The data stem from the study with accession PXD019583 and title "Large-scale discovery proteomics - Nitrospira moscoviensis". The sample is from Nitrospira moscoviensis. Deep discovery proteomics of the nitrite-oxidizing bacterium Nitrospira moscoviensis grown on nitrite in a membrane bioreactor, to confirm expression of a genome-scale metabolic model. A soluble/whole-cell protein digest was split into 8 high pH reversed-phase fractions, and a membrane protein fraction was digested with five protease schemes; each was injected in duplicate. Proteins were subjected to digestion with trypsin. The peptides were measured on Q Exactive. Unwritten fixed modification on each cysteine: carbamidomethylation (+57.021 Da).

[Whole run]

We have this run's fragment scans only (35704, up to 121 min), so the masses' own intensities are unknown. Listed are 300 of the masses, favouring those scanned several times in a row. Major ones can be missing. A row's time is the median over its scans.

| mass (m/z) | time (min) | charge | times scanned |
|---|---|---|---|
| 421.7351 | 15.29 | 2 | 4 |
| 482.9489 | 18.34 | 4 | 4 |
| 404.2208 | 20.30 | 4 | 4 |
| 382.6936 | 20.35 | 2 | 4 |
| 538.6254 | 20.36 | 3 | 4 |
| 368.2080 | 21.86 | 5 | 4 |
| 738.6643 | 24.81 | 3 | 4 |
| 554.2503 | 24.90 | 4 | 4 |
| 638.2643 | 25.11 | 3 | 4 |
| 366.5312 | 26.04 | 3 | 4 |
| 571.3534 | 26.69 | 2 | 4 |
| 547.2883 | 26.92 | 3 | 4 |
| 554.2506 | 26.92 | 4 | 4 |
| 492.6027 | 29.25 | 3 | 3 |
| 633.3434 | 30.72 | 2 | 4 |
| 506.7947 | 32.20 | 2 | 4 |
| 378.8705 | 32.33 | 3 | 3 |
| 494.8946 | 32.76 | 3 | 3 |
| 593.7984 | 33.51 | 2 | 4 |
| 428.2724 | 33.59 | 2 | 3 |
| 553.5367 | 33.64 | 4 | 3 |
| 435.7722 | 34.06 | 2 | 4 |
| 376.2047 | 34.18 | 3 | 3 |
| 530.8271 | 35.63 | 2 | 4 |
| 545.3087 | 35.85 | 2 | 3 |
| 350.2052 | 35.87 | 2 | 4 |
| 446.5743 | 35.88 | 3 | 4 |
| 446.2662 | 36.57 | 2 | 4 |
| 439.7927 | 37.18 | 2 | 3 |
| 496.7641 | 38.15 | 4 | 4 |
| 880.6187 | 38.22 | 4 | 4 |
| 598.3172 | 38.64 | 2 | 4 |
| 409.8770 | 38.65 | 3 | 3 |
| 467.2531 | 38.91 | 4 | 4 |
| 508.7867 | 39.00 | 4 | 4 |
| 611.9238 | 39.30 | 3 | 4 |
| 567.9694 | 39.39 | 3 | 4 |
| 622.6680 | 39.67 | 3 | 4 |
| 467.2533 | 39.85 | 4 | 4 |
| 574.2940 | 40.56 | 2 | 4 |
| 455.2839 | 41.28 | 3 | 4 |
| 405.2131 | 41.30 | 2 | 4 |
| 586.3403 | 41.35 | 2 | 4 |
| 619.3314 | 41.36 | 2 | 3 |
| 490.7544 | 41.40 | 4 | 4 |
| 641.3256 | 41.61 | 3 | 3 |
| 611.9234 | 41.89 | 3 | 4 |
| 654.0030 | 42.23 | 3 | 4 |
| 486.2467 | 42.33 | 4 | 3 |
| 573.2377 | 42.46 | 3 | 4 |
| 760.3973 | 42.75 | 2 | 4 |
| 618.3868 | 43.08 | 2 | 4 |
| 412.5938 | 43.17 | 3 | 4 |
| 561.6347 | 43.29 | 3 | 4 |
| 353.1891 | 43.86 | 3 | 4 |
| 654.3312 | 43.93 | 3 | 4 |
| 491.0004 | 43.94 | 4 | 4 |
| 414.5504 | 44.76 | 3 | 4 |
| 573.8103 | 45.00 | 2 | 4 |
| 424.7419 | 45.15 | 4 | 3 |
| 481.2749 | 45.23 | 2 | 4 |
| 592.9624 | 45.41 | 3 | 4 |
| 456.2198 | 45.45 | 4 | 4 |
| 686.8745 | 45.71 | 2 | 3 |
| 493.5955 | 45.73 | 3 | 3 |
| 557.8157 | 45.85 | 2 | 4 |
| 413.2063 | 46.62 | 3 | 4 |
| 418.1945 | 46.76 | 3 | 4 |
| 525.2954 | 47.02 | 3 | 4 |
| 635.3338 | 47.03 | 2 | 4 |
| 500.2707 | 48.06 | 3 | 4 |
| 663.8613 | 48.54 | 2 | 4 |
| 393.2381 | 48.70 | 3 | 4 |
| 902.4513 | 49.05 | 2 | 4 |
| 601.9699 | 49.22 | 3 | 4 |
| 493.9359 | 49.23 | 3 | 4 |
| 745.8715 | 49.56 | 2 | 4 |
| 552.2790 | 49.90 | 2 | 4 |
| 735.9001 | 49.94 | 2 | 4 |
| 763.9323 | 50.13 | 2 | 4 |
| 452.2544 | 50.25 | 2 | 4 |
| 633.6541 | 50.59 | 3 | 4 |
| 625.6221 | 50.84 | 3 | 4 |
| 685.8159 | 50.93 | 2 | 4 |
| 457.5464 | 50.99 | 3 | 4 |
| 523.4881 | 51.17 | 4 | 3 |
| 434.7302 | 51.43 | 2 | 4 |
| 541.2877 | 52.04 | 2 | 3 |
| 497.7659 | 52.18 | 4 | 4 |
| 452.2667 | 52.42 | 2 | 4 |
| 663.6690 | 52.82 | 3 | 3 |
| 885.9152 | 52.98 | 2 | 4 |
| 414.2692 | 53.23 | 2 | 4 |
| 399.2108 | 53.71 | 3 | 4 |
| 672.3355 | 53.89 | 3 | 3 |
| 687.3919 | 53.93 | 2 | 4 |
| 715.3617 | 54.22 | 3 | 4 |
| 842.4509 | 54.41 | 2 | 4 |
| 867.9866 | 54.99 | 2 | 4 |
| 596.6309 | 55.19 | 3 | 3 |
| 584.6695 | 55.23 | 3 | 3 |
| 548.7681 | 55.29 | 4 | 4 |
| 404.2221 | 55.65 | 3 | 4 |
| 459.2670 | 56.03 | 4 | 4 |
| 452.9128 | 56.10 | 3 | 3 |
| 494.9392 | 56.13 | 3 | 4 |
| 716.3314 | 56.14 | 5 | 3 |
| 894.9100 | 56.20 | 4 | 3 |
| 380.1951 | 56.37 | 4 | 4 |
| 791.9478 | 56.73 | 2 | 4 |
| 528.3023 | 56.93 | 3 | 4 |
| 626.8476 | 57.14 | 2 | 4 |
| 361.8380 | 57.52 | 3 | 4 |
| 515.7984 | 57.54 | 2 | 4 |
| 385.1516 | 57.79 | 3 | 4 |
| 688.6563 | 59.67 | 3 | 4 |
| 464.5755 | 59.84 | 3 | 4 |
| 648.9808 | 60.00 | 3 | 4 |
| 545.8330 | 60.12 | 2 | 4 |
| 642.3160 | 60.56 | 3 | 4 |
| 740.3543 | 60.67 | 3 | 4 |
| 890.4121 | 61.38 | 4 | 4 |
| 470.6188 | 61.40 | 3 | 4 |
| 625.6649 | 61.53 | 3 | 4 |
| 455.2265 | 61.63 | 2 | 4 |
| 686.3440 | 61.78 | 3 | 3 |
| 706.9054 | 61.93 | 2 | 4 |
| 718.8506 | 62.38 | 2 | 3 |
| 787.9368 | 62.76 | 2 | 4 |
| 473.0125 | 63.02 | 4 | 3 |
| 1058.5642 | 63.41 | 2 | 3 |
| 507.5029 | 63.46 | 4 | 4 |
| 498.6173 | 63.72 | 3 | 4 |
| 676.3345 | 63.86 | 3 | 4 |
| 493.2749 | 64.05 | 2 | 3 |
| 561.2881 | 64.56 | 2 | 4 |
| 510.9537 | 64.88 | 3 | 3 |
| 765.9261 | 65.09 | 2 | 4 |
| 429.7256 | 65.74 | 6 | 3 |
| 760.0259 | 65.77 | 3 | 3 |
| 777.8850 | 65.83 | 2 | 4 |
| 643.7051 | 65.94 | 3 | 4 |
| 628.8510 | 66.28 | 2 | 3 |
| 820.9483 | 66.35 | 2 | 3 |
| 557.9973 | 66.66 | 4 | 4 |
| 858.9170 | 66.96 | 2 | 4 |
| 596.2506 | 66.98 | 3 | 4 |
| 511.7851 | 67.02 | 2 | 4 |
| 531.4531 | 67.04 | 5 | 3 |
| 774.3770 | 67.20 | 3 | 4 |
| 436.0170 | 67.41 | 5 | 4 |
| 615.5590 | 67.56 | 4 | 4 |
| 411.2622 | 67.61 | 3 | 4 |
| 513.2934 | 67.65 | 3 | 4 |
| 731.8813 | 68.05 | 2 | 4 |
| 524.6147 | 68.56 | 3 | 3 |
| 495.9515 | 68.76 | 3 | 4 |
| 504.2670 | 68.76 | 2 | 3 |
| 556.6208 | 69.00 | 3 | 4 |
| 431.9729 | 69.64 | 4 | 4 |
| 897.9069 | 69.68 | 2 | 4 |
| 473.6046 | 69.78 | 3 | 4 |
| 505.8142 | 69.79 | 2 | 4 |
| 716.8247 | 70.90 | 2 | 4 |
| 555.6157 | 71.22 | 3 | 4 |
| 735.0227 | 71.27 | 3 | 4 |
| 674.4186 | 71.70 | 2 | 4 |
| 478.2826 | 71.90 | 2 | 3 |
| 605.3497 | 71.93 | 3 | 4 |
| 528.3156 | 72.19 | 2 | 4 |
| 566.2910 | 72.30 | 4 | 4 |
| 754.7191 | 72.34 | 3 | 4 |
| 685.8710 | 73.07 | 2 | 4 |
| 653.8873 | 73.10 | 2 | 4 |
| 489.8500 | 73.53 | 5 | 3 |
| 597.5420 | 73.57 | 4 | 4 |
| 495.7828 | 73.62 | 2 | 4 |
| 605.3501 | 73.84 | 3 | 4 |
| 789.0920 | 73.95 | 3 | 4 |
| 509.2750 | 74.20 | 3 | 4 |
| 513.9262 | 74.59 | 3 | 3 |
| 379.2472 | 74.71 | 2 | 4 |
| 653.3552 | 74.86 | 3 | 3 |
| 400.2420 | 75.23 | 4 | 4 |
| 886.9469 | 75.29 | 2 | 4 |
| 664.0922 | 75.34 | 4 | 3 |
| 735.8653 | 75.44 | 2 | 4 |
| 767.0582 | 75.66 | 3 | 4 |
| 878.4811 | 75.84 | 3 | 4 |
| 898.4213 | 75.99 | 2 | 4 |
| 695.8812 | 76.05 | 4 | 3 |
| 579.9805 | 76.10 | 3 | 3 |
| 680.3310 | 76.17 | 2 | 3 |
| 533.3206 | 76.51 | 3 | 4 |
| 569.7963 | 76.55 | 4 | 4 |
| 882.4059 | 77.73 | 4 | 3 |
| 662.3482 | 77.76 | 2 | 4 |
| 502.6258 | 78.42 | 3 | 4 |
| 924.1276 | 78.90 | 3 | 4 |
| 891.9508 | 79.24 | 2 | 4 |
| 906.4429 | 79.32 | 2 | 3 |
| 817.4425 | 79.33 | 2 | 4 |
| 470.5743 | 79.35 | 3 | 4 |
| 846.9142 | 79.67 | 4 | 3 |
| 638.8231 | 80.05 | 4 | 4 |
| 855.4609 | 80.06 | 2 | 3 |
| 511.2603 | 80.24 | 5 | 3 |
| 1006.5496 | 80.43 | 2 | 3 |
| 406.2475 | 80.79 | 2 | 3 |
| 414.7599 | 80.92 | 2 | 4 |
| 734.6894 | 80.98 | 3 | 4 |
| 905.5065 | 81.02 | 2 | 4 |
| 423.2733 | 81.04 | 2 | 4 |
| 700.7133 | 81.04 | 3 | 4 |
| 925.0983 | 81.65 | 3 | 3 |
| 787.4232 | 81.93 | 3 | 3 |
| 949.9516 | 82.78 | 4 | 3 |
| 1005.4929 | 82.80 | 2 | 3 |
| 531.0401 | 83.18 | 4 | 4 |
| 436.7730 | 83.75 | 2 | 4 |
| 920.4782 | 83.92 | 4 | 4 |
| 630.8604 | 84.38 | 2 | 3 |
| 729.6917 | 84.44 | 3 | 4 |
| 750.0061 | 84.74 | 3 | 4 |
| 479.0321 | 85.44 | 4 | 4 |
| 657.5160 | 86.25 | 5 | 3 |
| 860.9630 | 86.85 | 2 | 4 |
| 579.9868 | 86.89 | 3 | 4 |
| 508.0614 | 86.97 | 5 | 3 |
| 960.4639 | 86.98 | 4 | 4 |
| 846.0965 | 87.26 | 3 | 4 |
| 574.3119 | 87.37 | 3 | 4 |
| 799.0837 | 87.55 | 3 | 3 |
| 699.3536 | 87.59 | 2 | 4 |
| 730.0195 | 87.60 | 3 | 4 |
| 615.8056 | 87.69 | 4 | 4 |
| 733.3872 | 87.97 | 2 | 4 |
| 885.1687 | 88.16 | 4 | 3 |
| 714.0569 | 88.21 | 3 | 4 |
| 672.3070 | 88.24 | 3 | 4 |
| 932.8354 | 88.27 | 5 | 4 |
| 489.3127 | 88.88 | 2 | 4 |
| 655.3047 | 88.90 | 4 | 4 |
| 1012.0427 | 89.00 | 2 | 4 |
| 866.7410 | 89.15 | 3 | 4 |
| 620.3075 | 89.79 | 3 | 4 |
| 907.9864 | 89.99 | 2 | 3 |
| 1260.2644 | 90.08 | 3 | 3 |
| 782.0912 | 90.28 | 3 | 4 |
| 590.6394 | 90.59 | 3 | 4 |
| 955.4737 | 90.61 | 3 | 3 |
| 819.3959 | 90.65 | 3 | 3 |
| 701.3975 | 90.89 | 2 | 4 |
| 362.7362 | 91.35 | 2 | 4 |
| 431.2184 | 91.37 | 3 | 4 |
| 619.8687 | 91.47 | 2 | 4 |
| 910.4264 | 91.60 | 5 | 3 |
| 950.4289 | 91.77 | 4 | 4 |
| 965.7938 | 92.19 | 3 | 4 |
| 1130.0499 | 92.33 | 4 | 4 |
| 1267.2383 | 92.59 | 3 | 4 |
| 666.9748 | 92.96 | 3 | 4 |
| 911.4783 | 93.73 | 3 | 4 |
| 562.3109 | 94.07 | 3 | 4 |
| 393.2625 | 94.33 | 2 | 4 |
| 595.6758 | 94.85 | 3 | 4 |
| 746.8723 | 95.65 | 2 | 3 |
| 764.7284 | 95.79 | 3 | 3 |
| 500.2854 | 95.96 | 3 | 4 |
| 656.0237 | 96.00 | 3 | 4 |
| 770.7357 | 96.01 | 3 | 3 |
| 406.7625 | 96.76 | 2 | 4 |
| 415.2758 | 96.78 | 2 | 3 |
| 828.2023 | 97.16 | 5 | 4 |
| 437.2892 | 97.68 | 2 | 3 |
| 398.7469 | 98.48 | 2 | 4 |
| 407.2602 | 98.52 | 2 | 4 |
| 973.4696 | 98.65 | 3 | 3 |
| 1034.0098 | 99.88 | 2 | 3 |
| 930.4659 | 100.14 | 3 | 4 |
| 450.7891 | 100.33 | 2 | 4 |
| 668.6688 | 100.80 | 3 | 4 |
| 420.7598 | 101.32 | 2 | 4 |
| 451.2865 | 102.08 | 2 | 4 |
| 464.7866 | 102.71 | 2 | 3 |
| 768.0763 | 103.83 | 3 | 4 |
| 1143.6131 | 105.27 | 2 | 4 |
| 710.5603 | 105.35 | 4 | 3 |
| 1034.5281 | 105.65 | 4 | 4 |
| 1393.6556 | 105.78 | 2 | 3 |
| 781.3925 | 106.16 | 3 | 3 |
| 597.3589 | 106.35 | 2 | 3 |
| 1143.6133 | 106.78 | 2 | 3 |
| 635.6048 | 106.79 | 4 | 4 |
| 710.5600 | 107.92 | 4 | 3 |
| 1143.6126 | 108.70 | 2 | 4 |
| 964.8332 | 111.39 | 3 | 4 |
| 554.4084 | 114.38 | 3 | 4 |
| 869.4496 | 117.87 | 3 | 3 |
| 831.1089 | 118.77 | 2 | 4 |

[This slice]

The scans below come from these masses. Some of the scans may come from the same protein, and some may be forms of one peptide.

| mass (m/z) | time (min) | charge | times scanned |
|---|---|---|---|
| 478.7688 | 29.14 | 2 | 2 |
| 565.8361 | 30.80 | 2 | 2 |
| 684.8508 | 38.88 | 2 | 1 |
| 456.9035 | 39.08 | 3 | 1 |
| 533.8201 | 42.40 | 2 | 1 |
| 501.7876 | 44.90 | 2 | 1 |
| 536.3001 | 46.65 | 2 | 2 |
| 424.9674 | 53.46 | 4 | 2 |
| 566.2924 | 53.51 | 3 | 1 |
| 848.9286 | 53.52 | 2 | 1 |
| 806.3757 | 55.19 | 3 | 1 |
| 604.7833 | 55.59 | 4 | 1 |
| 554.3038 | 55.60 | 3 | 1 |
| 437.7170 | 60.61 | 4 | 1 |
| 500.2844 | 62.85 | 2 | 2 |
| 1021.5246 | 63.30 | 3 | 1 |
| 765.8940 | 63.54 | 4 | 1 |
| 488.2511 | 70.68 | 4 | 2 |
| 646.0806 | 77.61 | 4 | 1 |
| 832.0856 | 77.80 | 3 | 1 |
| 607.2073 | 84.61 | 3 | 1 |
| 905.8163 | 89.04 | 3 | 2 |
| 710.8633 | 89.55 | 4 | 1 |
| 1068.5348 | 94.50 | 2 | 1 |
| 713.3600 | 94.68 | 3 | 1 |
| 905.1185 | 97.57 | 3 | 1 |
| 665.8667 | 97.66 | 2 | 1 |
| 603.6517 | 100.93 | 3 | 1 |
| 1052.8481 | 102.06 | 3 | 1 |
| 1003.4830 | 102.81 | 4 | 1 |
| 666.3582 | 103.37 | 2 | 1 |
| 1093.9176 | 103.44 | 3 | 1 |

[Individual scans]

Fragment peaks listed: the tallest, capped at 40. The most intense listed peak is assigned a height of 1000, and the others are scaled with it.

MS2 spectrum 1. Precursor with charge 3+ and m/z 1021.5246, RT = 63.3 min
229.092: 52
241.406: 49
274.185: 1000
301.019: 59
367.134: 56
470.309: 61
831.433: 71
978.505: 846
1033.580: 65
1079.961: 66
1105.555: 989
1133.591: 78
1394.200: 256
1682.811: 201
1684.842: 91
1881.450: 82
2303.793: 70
Candidates, best first:
1. TAPVAEARPPDPAPVRPQSQSVFCIDVR at M+2 [60%]
From: Probable inorganic carbon transporter subunit DabA (dabA, A0A0K2GK39), if the peptide is right
Peak identities: 274.19 is y2; 978.51 is y17++; 1105.56 is b11; 1394.20 is b26++

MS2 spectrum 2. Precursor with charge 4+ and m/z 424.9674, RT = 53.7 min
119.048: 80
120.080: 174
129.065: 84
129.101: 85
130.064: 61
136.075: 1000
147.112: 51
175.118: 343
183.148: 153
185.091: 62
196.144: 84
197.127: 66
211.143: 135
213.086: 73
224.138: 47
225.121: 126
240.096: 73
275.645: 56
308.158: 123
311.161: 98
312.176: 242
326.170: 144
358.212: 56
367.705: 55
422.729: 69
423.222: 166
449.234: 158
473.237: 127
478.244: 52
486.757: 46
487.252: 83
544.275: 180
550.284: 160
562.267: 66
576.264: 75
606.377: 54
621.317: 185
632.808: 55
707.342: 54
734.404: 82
Candidates, best first:
1. DPLFAYQQLATHHR [99%]
From: UDP-N-acetylmuramoyl-tripeptide--D-alanyl-D-alanine ligase (murF, A0A0K2G873)
Peak identities: 175.12 is y1; 312.18 is y2; 449.23 is y3; 225.12 is y3++; 550.28 is y4; 275.65 is y4++; 621.32 is y5; 311.16 is y5++; 734.40 is y6; 367.71 is y6++; 213.09 is b2; 326.17 is b3; 473.24 is b4; 544.28 is b5; 707.34 is b6; 422.73 is y7-H2O++; 423.22 is y7-NH3++; 486.76 is y8-H2O++; 487.25 is y8-NH3++; 308.16 is b3-H2O; 185.09 is a2; 183.15 is internal-PL-CO; 211.14 is internal-PL; 358.21 is internal-PLF; 120.08 is Imm-F; 136.08 is Imm-Y

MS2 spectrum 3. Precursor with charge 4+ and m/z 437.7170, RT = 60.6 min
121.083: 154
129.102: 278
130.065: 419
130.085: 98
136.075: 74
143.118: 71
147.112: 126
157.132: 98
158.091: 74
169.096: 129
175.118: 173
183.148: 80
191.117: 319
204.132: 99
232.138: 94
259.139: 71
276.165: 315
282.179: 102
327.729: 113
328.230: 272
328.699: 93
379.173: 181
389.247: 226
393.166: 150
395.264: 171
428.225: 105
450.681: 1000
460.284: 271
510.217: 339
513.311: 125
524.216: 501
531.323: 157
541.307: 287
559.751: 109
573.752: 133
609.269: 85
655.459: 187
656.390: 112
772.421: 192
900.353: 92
Candidates, best first:
1. GDRFDGHDFVAAALTR [99%]
From: UDP-N-acetylmuramoyl-tripeptide--D-alanyl-D-alanine ligase (murF, A0A0K2G873)
Peak identities: 175.12 is y1; 276.17 is y2; 389.25 is y3; 460.28 is y4; 531.32 is y5; 393.17 is b7++; 900.35 is b8; 450.68 is b8++; 524.22 is b9++; 573.75 is b10++; 609.27 is b11++; 158.09 is y1-NH3; 259.14 is y2-NH3; 513.31 is y5-H2O

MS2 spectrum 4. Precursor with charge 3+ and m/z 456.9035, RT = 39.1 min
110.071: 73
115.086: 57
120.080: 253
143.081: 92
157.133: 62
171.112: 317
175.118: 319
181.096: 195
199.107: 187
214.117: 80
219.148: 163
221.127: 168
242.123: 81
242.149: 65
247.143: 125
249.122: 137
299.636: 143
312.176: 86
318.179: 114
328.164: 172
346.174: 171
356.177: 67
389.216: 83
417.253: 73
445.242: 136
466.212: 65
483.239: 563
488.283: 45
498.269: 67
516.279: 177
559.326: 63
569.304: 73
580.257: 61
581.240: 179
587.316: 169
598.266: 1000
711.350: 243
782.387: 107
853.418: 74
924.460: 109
Candidates, best first:
1. LAYPAVDFSVMR [90%]
From: Uncharacterized protein (NITMOv2_2699, A0A0K2GDS6)
Peak identities: 175.12 is y1; 853.42 is y7; 924.46 is y8; 445.24 is b4; 516.28 is b5; 498.27 is b5-H2O; 157.13 is a2; 488.28 is a5; 120.08 is Imm-F

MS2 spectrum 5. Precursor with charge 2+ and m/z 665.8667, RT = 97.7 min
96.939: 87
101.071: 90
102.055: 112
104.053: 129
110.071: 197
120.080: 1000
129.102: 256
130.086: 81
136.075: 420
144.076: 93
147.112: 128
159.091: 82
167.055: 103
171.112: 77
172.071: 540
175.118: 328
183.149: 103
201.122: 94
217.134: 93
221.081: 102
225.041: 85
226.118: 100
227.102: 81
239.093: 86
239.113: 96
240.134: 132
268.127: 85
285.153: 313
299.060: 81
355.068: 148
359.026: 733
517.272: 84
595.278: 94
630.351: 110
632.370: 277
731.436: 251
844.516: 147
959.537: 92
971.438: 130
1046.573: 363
Candidates, best first:
1. NGLSDLVTALTAR [99%]
From: Coproporphyrinogen III oxidase (hemY, A0A0K2G9A8)
Peak identities: 175.12 is y1; 632.37 is y6; 731.44 is y7; 844.52 is y8; 959.54 is y9; 1046.57 is y10; 172.07 is b2; 285.15 is b3; 268.13 is b3-NH3; 144.08 is a2

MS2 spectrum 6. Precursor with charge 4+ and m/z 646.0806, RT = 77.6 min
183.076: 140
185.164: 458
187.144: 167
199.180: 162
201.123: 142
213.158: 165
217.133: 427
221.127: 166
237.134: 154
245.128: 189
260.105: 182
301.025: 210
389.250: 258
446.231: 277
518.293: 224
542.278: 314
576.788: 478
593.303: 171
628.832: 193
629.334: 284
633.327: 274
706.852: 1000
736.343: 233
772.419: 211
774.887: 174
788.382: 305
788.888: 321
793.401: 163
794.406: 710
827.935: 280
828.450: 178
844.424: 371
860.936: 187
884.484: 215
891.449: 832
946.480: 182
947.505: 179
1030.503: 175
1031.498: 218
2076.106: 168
Candidates, best first:
1. TFVHHNPLHSLEYLPFEETIR at M+2 [90%]
From: Probable inorganic carbon transporter subunit DabA (dabA, A0A0K2GK39)
Peak identities: 389.25 is y3; 518.29 is y4; 794.41 is y6; 891.45 is y7; 446.23 is y7++; 736.34 is b6; 946.48 is b8; 542.28 is b9++; 706.85 is b12++; 788.38 is b13++; 1031.50 is b17++; 629.33 is y5-H2O; 576.79 is b10-H2O++; 633.33 is b11-H2O++; 221.13 is a2; 201.12 is internal-SL; 217.13 is internal-PF-CO; 237.13 is internal-VH; 245.13 is internal-PF; 788.89 is b13++ iso1

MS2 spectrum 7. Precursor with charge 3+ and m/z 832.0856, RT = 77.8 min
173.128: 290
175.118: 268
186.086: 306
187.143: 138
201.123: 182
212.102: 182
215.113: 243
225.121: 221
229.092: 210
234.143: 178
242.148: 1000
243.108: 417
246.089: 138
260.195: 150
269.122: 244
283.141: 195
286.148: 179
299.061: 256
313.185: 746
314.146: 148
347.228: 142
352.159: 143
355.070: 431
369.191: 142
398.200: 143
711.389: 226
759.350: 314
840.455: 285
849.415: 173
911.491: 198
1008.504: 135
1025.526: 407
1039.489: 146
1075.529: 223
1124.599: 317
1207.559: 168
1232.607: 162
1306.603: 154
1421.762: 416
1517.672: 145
Candidates, best first:
1. LQALNGDGGMDPSLVNAGHALDLSK at M+1 [85%]
2. LQALN(deam)GDGGMDPSLVNAGHALDLSK [5%]
The 1 Da shift has two readings: isotope or deamidation.
From: Probable inorganic carbon transporter subunit DabA (dabA, A0A0K2GK39)
Peak identities (best match): 234.14 is y2; 347.23 is y3; 840.46 is y8; 911.49 is y9; 1025.53 is y10; 1124.60 is y11; 1421.76 is y14; 711.39 is y14++; 242.15 is b2; 313.19 is b3; 1008.50 is y10-NH3; 225.12 is b2-NH3; 173.13 is internal-SL-CO; 186.09 is internal-NA; 201.12 is internal-SL; 243.11 is internal-NAG; 246.09 is internal-GGM

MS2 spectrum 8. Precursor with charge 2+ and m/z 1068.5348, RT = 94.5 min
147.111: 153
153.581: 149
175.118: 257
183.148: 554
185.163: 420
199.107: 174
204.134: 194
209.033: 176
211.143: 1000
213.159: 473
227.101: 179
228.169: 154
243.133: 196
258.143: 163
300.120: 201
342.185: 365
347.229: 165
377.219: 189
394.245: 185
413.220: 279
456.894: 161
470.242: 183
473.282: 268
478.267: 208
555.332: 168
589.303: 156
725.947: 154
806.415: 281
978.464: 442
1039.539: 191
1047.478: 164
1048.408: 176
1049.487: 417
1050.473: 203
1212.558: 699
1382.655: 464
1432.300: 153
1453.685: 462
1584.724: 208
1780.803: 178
Candidates, best first:
1. VLEPLMAGIYAGDAEQMSLK [99%]
From: Coproporphyrinogen III oxidase (hemY, A0A0K2G9A8)
Peak identities: 147.11 is y1; 347.23 is y3; 478.27 is y4; 806.42 is y7; 978.46 is y9; 1049.49 is y10; 1212.56 is y11; 1382.66 is y13; 1453.69 is y14; 1584.72 is y15; 213.16 is b2; 589.30 is y5-NH3; 185.16 is a2; 183.15 is internal-PL-CO; 199.11 is internal-EP-CO; 211.14 is internal-PL; 227.10 is internal-EP; 243.13 is internal-LE; 342.19 is internal-PLM; 413.22 is internal-PLMA; 470.24 is internal-PLMAG

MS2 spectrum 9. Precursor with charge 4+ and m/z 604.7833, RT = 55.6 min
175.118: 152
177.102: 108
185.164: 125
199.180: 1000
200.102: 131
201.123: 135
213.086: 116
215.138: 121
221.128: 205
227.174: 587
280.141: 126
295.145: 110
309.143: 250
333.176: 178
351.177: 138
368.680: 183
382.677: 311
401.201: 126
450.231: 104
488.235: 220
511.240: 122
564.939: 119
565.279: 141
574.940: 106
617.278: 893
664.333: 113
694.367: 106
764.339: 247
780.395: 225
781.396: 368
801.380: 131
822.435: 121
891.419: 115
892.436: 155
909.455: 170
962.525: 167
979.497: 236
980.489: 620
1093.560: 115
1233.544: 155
Candidates, best first:
1. AAHAHEFITGFPDGYHTMVGEK at M+1 [90%]
From: Lipid A export ATP-binding/permease protein MsbA (msbA, A0A0K2GHZ7)
Peak identities: 333.18 is y3; 664.33 is y6; 401.20 is y7++; 511.24 is y9++; 1233.54 is y11; 280.14 is b3; 351.18 is b4; 488.24 is b5; 617.28 is b6; 309.14 is b6++; 764.34 is b7; 382.68 is b7++; 891.42 is y16-NH3++

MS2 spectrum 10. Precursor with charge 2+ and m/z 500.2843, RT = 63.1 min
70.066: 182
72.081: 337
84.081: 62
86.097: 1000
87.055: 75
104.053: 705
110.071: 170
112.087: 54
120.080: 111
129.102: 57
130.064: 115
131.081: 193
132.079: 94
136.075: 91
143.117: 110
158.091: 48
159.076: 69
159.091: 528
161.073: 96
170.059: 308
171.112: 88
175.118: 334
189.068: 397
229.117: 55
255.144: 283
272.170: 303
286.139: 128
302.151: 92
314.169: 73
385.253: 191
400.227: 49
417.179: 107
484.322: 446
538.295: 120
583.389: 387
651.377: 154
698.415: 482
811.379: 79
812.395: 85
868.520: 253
Candidates, best first:
1. MGLDVVIPR [99%]
From: Coproporphyrinogen III oxidase (hemY, A0A0K2G9A8)
Peak identities: 175.12 is y1; 272.17 is y2; 385.25 is y3; 484.32 is y4; 583.39 is y5; 698.42 is y6; 868.52 is y8; 189.07 is b2; 302.15 is b3; 417.18 is b4; 158.09 is y1-NH3; 255.14 is y2-NH3; 161.07 is a2; 143.12 is internal-GL-CO; 171.11 is internal-GL; 229.12 is internal-LD; 286.14 is internal-GLD; 314.17 is internal-DVV; 70.07 is Imm-P; 72.08 is Imm-V; 86.10 is Imm-L/I; 104.05 is Imm-M; 112.09 is Imm-R-NH3

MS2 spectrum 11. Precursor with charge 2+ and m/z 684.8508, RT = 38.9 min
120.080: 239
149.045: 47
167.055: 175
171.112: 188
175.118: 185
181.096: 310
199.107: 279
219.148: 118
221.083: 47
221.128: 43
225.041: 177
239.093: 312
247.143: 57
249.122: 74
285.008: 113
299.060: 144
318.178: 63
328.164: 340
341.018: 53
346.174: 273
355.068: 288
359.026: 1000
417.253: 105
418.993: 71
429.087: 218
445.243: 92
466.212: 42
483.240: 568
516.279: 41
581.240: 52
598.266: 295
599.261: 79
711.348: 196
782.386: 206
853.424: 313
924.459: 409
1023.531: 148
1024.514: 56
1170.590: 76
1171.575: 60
The same neutral mass as scan 4, in a different charge state and at about the same time. Recurring here: scan 4's b4, b5, y1, y7 and y8.
Candidates, best first:
1. LAYPAVDFSVMR [90%]
From: Uncharacterized protein (NITMOv2_2699, A0A0K2GDS6)
Peak identities: 175.12 is y1; 853.42 is y7; 924.46 is y8; 445.24 is b4; 516.28 is b5; 120.08 is Imm-F

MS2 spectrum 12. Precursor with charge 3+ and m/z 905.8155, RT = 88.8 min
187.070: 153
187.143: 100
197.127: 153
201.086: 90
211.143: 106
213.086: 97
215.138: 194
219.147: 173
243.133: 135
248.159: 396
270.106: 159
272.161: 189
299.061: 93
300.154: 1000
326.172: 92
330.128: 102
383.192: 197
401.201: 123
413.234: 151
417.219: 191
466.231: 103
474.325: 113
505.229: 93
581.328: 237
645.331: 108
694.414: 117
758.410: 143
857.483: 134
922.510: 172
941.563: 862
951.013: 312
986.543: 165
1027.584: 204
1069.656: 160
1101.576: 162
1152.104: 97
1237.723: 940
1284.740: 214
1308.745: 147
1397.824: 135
Candidates, best first:
1. IGELTTEAGPDSFLSQKPAGLELITK [90%]
From: Coproporphyrinogen III oxidase (hemY, A0A0K2G9A8)
Peak identities: 248.16 is y2; 474.33 is y4; 941.56 is y9; 1069.66 is y10; 1284.74 is y12; 1397.82 is y13; 922.51 is y17++; 951.01 is y18++; 986.54 is y19++; 1101.58 is y21++; 1152.10 is y22++; 300.15 is b3; 413.23 is b4; 272.16 is a3; 187.07 is internal-GE; 187.14 is internal-LT-CO; 197.13 is internal-LT-H2O; 201.09 is internal-EA; 213.09 is internal-PD; 215.14 is internal-LT; 243.13 is internal-EL; 270.11 is internal-GPD; 401.20 is internal-GELT; 581.33 is internal-PAGLEL

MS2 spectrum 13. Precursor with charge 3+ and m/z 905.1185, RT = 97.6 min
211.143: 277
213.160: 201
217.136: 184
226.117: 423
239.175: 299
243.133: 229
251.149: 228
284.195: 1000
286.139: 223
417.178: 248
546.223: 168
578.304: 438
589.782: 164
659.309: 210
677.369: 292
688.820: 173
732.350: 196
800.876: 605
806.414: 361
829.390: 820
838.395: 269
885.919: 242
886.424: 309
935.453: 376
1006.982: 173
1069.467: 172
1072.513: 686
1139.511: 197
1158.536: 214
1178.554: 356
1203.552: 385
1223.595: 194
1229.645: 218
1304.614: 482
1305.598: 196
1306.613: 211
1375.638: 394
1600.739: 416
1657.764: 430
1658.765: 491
Candidates, best first:
1. IAVLGDMLELGPGAATMHEEVGGFAAR at M+1 [99%]
From: UDP-N-acetylmuramoyl-tripeptide--D-alanyl-D-alanine ligase (murF, A0A0K2G873)
Peak identities: 578.30 is y6; 677.37 is y7; 806.41 is y8; 935.45 is y9; 1072.51 is y10; 1203.55 is y11; 1375.64 is y13; 1600.74 is y16; 800.88 is y16++; 1657.76 is y17; 829.39 is y17++; 885.92 is y18++; 1006.98 is y20++; 1158.54 is y23++; 284.20 is b3; 213.16 is internal-VL; 226.12 is internal-PGA; 243.13 is internal-LE; 286.14 is internal-LGD; 417.18 is internal-LGDM; 886.42 is y18++ iso1; 1658.77 is y17 iso1

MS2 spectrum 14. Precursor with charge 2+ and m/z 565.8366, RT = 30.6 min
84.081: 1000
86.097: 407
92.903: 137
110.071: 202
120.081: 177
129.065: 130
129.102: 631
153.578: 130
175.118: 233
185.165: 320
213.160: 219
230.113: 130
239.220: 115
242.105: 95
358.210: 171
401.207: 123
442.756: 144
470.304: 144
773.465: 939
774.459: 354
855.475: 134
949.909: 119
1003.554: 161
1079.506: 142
Candidates, best first:
1. KTQPFILGAR [60%]
From: UDP-N-acetylmuramoyl-tripeptide--D-alanyl-D-alanine ligase (murF, A0A0K2G873), if the peptide is right
Peak identities: 175.12 is y1; 773.47 is y7; 358.21 is b3; 442.76 is y8-NH3++; 84.08 is Imm-K-NH3; 86.10 is Imm-L/I; 120.08 is Imm-F

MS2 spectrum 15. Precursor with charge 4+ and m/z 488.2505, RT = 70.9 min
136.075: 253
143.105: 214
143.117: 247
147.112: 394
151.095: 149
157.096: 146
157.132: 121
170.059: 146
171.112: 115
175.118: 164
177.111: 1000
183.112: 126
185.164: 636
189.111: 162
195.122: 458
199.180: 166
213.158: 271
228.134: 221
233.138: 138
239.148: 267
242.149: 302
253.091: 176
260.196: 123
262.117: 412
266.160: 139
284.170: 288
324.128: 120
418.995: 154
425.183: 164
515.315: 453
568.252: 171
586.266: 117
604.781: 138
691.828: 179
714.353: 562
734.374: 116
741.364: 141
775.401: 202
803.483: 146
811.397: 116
Candidates, best first:
1. GAVGAIVHDAFHMEPSALK [90%]
From: UDP-N-acetylmuramoyl-tripeptide--D-alanyl-D-alanine ligase (murF, A0A0K2G873)
Peak identities: 147.11 is y1; 260.20 is y2; 515.32 is y5; 775.40 is y7; 691.83 is y12++; 741.36 is y13++; 228.13 is b3

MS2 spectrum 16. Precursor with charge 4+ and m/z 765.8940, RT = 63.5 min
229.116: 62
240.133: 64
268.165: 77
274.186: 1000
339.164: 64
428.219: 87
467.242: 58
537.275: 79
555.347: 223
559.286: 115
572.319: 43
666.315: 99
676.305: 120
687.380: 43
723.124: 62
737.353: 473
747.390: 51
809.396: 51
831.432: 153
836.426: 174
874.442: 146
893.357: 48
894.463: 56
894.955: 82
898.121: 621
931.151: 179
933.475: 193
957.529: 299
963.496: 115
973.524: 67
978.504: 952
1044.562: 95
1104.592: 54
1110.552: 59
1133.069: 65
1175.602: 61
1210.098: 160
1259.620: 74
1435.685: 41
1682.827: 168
Candidates, best first:
1. TAPVAEARPPDPAPVRPQSQSVFCIDVR [90%]
From: Probable inorganic carbon transporter subunit DabA (dabA, A0A0K2GK39)
Peak identities: 274.19 is y2; 809.40 is y6; 1435.69 is y12; 894.46 is y15++; 978.50 is y17++; 1133.07 is y20++; 831.43 is y22+++; 874.44 is y23+++; 898.12 is y24+++; 931.15 is y25+++; 963.50 is y26+++; 229.12 is internal-ID; 268.17 is internal-APV

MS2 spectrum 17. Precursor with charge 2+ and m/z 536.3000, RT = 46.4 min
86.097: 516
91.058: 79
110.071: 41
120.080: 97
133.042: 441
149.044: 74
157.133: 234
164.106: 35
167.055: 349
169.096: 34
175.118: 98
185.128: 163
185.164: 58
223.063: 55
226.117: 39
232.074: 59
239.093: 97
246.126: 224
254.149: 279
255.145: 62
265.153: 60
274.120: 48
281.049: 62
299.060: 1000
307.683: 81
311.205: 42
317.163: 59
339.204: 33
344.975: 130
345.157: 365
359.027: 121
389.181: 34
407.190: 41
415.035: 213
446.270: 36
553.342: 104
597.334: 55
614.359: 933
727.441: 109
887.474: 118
Candidates, best first:
1. LACIPAGLTR [99%]
From: Lipoprotein (NITMOv2_0920, A0A0K2G908)
Peak identities: 175.12 is y1; 446.27 is y4; 614.36 is y6; 307.68 is y6++; 727.44 is y7; 887.47 is y8; 185.13 is b2; 345.16 is b3; 597.33 is y6-NH3; 157.13 is a2; 317.16 is a3; 169.10 is internal-PA; 226.12 is internal-PAG; 232.07 is internal-AC; 246.13 is internal-CI-CO; 274.12 is internal-CI; 339.20 is internal-IPAG; 86.10 is Imm-L/I; 133.04 is Imm-C(cam)

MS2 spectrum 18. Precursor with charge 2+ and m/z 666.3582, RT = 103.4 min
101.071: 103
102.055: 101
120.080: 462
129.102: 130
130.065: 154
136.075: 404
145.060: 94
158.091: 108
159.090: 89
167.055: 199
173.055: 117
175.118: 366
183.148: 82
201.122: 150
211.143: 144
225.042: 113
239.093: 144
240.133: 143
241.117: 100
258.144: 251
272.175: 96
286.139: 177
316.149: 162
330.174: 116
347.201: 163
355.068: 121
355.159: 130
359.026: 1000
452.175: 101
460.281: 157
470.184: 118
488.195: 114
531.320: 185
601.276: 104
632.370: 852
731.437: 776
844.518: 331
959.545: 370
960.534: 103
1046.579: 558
Against scan 5, the neutral mass is about 0.98 Da heavier. Recurring here: scan 5's y1, y6, y7, y8, y9 and y10. Shifted by that mass: that scan's b2 to 173.06, b3 to 286.14.
Candidates, best first:
1. N(deam)GLSDLVTALTAR [98%]
From: Coproporphyrinogen III oxidase (hemY, A0A0K2G9A8)
Peak identities: 175.12 is y1; 347.20 is y3; 460.28 is y4; 531.32 is y5; 632.37 is y6; 731.44 is y7; 844.52 is y8; 959.55 is y9; 1046.58 is y10; 173.06 is b2; 286.14 is b3; 488.20 is b5; 601.28 is b6; 158.09 is y1-NH3; 330.17 is y3-NH3; 355.16 is b4-H2O; 470.18 is b5-H2O; 145.06 is a2; 258.14 is a3; 201.12 is internal-LS; 316.15 is internal-LSD

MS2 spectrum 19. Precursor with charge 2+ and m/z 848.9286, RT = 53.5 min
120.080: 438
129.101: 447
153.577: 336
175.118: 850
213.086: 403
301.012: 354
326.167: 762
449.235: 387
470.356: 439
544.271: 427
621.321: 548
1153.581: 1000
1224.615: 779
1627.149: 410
The same neutral mass as scan 2, at another charge and at about the same time. Recurring here: scan 2's b2, b3, b5, y1, y3 and y5.
Candidates, best first:
1. DPLFAYQQLATHHR [99%]
From: UDP-N-acetylmuramoyl-tripeptide--D-alanyl-D-alanine ligase (murF, A0A0K2G873)
Peak identities: 175.12 is y1; 449.24 is y3; 621.32 is y5; 1153.58 is y9; 1224.62 is y10; 213.09 is b2; 326.17 is b3; 544.27 is b5; 120.08 is Imm-F

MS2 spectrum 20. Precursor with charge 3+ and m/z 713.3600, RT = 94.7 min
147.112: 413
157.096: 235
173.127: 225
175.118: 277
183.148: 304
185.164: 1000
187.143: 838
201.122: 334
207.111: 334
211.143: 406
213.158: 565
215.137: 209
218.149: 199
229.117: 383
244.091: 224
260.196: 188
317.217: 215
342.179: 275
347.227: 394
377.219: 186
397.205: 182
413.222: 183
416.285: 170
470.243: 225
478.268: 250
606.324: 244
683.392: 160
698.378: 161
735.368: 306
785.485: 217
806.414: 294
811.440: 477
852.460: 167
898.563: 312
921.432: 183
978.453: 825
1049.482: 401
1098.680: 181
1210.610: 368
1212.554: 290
Candidates, best first:
1. VLEPLMAGIYAGDAEQMSLK at M+2 [99%]
From: Coproporphyrinogen III oxidase (hemY, A0A0K2G9A8)
Peak identities: 147.11 is y1; 260.20 is y2; 347.23 is y3; 478.27 is y4; 606.32 is y5; 735.37 is y6; 806.41 is y7; 921.43 is y8; 978.45 is y9; 1049.48 is y10; 1212.55 is y11; 213.16 is b2; 811.44 is b8; 185.16 is a2; 173.13 is internal-SL-CO; 183.15 is internal-PL-CO; 201.12 is internal-SL; 211.14 is internal-PL; 244.09 is internal-AGD; 413.22 is internal-PLMA; 470.24 is internal-PLMAG

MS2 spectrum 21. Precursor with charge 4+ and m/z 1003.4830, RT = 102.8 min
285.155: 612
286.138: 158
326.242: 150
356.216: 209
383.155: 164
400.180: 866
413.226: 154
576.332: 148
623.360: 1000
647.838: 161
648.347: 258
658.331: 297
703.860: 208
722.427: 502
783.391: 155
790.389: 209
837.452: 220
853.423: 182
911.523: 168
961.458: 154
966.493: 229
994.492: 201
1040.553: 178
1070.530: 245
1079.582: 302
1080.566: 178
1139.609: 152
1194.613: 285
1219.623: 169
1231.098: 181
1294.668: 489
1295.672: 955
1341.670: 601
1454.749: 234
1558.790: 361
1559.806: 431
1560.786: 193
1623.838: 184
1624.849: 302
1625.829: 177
Candidates, best first:
1. NGLDIPADTHFLAGQMDTATEEVQLFDLEDVPLTHR at M+2 [85%]
From: Probable inorganic carbon transporter subunit DabA (dabA, A0A0K2GK39)
Peak identities: 413.23 is y3; 623.36 is y5; 722.43 is y6; 837.45 is y7; 966.49 is y8; 1079.58 is y9; 1194.61 is y10; 1341.67 is y11; 1454.75 is y12; 285.16 is b3; 400.18 is b4; 783.39 is y13-NH3++; 383.16 is b4-NH3; 286.14 is internal-GLD

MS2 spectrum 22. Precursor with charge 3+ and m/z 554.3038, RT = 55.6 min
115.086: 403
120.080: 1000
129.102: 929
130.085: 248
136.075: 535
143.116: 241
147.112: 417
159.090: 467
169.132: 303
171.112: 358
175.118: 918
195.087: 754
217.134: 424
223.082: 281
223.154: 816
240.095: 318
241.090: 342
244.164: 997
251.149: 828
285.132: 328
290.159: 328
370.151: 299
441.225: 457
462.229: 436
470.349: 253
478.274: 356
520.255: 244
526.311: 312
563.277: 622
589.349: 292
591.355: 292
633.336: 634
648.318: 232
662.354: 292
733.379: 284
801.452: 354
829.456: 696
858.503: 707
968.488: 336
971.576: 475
Candidates, best first:
1. SRFEIPVVAVTGSNGK [99%]
From: UDP-N-acetylmuramoyl-tripeptide--D-alanyl-D-alanine ligase (murF, A0A0K2G873)
Peak identities: 147.11 is y1; 462.23 is y5; 563.28 is y6; 662.35 is y7; 733.38 is y8; 520.26 is b4; 633.34 is b5; 829.46 is b7; 129.10 is y1-H2O; 130.09 is y1-NH3; 120.08 is Imm-F

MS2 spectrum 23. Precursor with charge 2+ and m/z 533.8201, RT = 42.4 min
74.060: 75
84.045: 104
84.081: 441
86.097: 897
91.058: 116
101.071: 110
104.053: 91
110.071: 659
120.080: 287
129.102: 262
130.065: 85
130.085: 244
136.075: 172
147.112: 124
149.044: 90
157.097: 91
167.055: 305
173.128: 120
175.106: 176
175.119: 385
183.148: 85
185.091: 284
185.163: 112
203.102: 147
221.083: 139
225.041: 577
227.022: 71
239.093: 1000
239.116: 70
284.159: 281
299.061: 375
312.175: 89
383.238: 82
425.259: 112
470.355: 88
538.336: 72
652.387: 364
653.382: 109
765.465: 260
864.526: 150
Candidates, best first:
1. TTVINLLHR [99%]
From: Lipid A export ATP-binding/permease protein MsbA (msbA, A0A0K2GHZ7)
Peak identities: 175.12 is y1; 312.18 is y2; 425.26 is y3; 538.34 is y4; 652.39 is y5; 765.47 is y6; 383.24 is y6++; 864.53 is y7; 203.10 is b2; 185.09 is b2-H2O; 284.16 is b3-H2O; 74.06 is a1; 175.11 is a2; 86.10 is Imm-L/I; 110.07 is Imm-H

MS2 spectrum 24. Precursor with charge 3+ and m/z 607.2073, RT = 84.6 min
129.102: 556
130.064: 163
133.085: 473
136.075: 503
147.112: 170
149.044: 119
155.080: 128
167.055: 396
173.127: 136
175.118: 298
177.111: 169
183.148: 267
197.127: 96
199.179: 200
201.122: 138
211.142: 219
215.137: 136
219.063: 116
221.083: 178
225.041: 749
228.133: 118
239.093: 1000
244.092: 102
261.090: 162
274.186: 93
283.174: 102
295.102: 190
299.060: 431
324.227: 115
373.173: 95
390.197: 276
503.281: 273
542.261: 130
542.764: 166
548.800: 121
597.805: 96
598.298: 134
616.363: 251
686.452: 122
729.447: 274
Candidates, best first: no reliable match

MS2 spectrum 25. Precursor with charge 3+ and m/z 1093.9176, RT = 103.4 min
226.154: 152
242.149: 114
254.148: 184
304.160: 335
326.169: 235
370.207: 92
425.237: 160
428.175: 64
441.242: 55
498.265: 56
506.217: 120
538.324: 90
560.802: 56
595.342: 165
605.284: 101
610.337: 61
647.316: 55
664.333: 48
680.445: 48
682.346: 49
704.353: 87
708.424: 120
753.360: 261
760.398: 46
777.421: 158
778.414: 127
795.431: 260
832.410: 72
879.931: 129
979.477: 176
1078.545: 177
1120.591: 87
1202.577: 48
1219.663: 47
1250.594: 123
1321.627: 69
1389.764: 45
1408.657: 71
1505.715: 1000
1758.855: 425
Candidates, best first: not identified

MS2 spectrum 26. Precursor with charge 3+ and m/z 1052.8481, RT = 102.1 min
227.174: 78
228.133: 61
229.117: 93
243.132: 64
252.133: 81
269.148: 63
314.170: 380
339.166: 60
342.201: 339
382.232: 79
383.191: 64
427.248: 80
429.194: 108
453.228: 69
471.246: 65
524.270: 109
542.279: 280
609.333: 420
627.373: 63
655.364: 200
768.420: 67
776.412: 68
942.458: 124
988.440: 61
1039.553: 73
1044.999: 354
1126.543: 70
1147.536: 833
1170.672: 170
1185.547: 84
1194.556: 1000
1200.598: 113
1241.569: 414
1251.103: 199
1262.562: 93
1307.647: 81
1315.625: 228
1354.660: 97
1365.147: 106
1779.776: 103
Candidates, best first:
1. AELLDLLPSDGTAVLNRDDPYYDYLASR at M+1 [90%]
From: UDP-N-acetylmuramoyl-tripeptide--D-alanyl-D-alanine ligase (murF, A0A0K2G873)
Peak identities: 609.33 is y5; 1147.54 is y9; 1262.56 is y10; 1045.00 is y18++; 1194.56 is y21++; 1251.10 is y22++; 1307.65 is y23++; 1365.15 is y24++; 314.17 is b3; 542.28 is b5; 655.36 is b6; 1185.55 is y21-H2O++; 524.27 is b5-H2O; 1126.54 is b21-NH3++; 627.37 is a6; 227.17 is internal-LL; 228.13 is internal-LN; 229.12 is internal-LD; 243.13 is internal-EL; 342.20 is internal-LLD; 471.25 is internal-ELLD

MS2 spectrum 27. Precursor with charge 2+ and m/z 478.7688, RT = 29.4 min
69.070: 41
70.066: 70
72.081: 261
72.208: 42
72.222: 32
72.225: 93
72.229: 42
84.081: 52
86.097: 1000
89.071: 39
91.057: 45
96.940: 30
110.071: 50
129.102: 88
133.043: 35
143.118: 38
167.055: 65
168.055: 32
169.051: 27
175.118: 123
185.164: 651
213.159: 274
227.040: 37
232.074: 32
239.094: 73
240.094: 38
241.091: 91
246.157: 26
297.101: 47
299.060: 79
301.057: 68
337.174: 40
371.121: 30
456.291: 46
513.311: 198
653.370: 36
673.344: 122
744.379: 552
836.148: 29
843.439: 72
Candidates, best first:
1. IVACGPLAR [99%]
From: UDP-N-acetylmuramoyl-tripeptide--D-alanyl-D-alanine ligase (murF, A0A0K2G873)
Peak identities: 175.12 is y1; 246.16 is y2; 456.29 is y4; 513.31 is y5; 673.34 is y6; 337.17 is y6++; 744.38 is y7; 843.44 is y8; 213.16 is b2; 185.16 is a2; 232.07 is internal-AC; 70.07 is Imm-P; 72.08 is Imm-V; 86.10 is Imm-L/I; 133.04 is Imm-C(cam)

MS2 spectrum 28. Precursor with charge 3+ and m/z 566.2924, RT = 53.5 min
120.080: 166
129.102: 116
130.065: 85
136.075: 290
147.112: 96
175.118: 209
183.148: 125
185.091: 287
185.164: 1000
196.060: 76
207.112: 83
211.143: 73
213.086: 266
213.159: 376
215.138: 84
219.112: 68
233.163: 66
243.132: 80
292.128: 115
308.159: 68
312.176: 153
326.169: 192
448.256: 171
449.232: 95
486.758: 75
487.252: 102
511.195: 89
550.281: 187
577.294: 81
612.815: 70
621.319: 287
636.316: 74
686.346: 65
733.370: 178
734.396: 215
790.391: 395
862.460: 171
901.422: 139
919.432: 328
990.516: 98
Same neutral mass as scan 19, in a different charge state and at about the same time. Shared peaks include scan 19's b2, b3, y1, y3 and y5.
Candidates, best first:
1. DPLFAYQQLATHHR [90%]
From: UDP-N-acetylmuramoyl-tripeptide--D-alanyl-D-alanine ligase (murF, A0A0K2G873)
Peak identities: 175.12 is y1; 312.18 is y2; 449.23 is y3; 550.28 is y4; 621.32 is y5; 734.40 is y6; 862.46 is y7; 990.52 is y8; 577.29 is y9++; 612.82 is y10++; 686.35 is y11++; 213.09 is b2; 326.17 is b3; 486.76 is y8-H2O++; 487.25 is y8-NH3++; 308.16 is b3-H2O; 185.09 is a2; 183.15 is internal-PL-CO; 211.14 is internal-PL; 219.11 is internal-FA; 292.13 is internal-YQ; 120.08 is Imm-F; 136.08 is Imm-Y

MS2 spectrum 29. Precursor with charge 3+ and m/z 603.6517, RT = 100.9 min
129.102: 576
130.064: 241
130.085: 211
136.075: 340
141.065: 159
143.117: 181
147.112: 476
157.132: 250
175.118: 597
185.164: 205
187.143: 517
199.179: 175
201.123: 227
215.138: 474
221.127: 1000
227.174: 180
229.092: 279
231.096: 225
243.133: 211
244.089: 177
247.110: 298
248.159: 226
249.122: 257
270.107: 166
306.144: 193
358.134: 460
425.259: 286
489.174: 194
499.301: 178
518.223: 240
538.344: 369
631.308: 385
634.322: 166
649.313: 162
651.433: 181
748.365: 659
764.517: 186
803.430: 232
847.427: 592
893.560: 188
Candidates, best first:
1. TFGTEIVTLVNNEMIK [90%]
From: Probable inorganic carbon transporter subunit DabA (dabA, A0A0K2GK39)
Peak identities: 147.11 is y1; 634.32 is y5; 748.37 is y6; 847.43 is y7; 249.12 is b2; 306.14 is b3; 649.31 is b6; 129.10 is y1-H2O; 130.09 is y1-NH3; 518.22 is b5-H2O; 631.31 is b6-H2O; 221.13 is a2; 358.13 is internal-NNE; 489.17 is internal-NNEM

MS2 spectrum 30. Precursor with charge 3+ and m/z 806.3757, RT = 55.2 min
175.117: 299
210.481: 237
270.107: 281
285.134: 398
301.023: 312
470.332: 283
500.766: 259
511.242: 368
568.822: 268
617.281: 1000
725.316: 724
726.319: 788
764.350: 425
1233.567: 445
Candidates, best first:
1. AAHAHEFITGFPDGYHTMVGEK at M+2 [60%]
From: Lipid A export ATP-binding/permease protein MsbA (msbA, A0A0K2GHZ7), if the peptide is right
Peak identities: 511.24 is y9++; 1233.57 is y11; 617.28 is b6; 764.35 is b7; 270.11 is internal-PDG

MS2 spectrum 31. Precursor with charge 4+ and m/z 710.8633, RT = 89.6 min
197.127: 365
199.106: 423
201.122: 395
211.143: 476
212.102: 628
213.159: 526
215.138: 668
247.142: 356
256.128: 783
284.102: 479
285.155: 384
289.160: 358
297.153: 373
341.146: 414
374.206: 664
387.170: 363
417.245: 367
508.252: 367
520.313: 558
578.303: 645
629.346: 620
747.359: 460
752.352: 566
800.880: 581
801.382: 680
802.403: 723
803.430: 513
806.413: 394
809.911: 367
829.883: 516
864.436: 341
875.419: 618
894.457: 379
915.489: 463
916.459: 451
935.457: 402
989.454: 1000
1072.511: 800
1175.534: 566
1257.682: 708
Candidates, best first:
1. KIAVLGDMLELGPGAATMHEEVGGFAAR [60%]
From: UDP-N-acetylmuramoyl-tripeptide--D-alanyl-D-alanine ligase (murF, A0A0K2G873), if the peptide is right
Peak identities: 578.30 is y6; 806.41 is y8; 935.46 is y9; 1072.51 is y10; 752.35 is y15++; 800.88 is y16++; 801.38 is y16++ iso1

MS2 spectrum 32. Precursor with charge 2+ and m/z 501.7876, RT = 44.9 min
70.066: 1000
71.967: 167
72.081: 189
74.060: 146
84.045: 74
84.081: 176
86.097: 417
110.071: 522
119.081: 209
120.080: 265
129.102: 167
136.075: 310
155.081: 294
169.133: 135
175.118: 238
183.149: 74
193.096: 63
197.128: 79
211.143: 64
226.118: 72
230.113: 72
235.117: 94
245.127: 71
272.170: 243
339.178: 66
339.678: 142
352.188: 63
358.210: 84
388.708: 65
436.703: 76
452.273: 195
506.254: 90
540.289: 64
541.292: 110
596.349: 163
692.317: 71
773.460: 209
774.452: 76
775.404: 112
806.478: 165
Candidates, best first:
1. TQPFILGAR [85%]
From: UDP-N-acetylmuramoyl-tripeptide--D-alanyl-D-alanine ligase (murF, A0A0K2G873)
Peak identities: 175.12 is y1; 773.46 is y7; 230.11 is b2; 74.06 is a1; 358.21 is internal-PFI; 70.07 is Imm-P; 84.05 is Imm-Q-NH3; 86.10 is Imm-L/I; 120.08 is Imm-F

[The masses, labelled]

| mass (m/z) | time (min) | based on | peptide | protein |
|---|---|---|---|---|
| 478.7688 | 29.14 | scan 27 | IVACGPLAR | murF |
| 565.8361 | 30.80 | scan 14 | KTQPFILGAR (uncertain) | murF, if the peptide is right |
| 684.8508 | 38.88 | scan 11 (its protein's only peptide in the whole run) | LAYPAVDFSVMR | Uncharacterized protein (A0A0K2GDS6) (rests on one peptide) |
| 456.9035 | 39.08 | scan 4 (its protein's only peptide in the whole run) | LAYPAVDFSVMR | Uncharacterized protein (A0A0K2GDS6) (rests on one peptide) |
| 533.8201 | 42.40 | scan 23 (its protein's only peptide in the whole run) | TTVINLLHR | msbA (rests on one peptide) |
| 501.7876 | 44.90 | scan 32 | TQPFILGAR | murF |
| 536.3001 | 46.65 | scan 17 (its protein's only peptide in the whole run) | LACIPAGLTR | Lipoprotein (A0A0K2G908) (rests on one peptide) |
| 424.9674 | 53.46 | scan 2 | DPLFAYQQLATHHR | murF |
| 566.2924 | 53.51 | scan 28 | DPLFAYQQLATHHR | murF |
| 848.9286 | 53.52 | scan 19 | DPLFAYQQLATHHR | murF |
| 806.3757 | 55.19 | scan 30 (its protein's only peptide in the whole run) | AAHAHEFITGFPDGYHTMVGEK at M+2 (uncertain) | msbA, if the peptide is right (rests on one peptide) |
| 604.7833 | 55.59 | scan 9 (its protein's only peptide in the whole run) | AAHAHEFITGFPDGYHTMVGEK at M+1 | msbA (rests on one peptide) |
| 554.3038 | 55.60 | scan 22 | SRFEIPVVAVTGSNGK | murF |
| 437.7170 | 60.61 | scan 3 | GDRFDGHDFVAAALTR | murF |
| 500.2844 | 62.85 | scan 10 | MGLDVVIPR | hemY |
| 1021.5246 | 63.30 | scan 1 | TAPVAEARPPDPAPVRPQSQSVFCIDVR at M+2 (uncertain) | dabA, if the peptide is right |
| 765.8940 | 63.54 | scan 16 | TAPVAEARPPDPAPVRPQSQSVFCIDVR | dabA |
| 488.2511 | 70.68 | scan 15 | GAVGAIVHDAFHMEPSALK | murF |
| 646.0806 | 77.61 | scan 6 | TFVHHNPLHSLEYLPFEETIR at M+2 | dabA |
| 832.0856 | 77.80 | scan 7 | LQALNGDGGMDPSLVNAGHALDLSK at M+1 | dabA |
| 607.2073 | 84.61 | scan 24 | unassigned | - |
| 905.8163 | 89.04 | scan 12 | IGELTTEAGPDSFLSQKPAGLELITK | hemY |
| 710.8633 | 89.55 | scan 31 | KIAVLGDMLELGPGAATMHEEVGGFAAR (uncertain) | murF, if the peptide is right |
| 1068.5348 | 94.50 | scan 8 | VLEPLMAGIYAGDAEQMSLK | hemY |
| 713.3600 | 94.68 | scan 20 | VLEPLMAGIYAGDAEQMSLK at M+2 | hemY |
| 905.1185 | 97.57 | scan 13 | IAVLGDMLELGPGAATMHEEVGGFAAR at M+1 | murF |
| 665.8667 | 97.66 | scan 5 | NGLSDLVTALTAR | hemY |
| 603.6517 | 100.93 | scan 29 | TFGTEIVTLVNNEMIK | dabA |
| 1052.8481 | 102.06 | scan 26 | AELLDLLPSDGTAVLNRDDPYYDYLASR at M+1 | murF |
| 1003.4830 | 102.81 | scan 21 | NGLDIPADTHFLAGQMDTATEEVQLFDLEDVPLTHR at M+2 | dabA |
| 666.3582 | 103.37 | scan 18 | N(deam)GLSDLVTALTAR | hemY |
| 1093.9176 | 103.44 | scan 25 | unassigned | - |

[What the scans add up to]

- Scans 2, 3, 13, 15, 19, 22, 26, 27, 28 and 32: 8 peptides of UDP-N-acetylmuramoyl-tripeptide--D-alanyl-D-alanine ligase (murF, A0A0K2G873). These scans cover residues 51-85, 91-129, 221-248, 375-401 and 407-415 of its 481 residues. Scans 14 and 31 may belong here too.
- Scans 5, 8, 10, 12, 18 and 20: 4 peptides of Coproporphyrinogen III oxidase (hemY, A0A0K2G9A8). These scans cover residues 54-79, 136-144, 169-188 and 233-245 of its 483 residues.
- Scans 6, 7, 16, 21 and 29: 5 peptides of Probable inorganic carbon transporter subunit DabA (dabA, A0A0K2GK39). These scans cover residues 36-56, 186-201, 469-496, 677-701 and 811-846 of its 1079 residues. Scan 1 may belong here too.
- Scans 9 and 23: 2 peptides of Lipid A export ATP-binding/permease protein MsbA (msbA, A0A0K2GHZ7). These scans cover residues 358-366 and 430-451 of its 562 residues. Scan 30 may belong here too.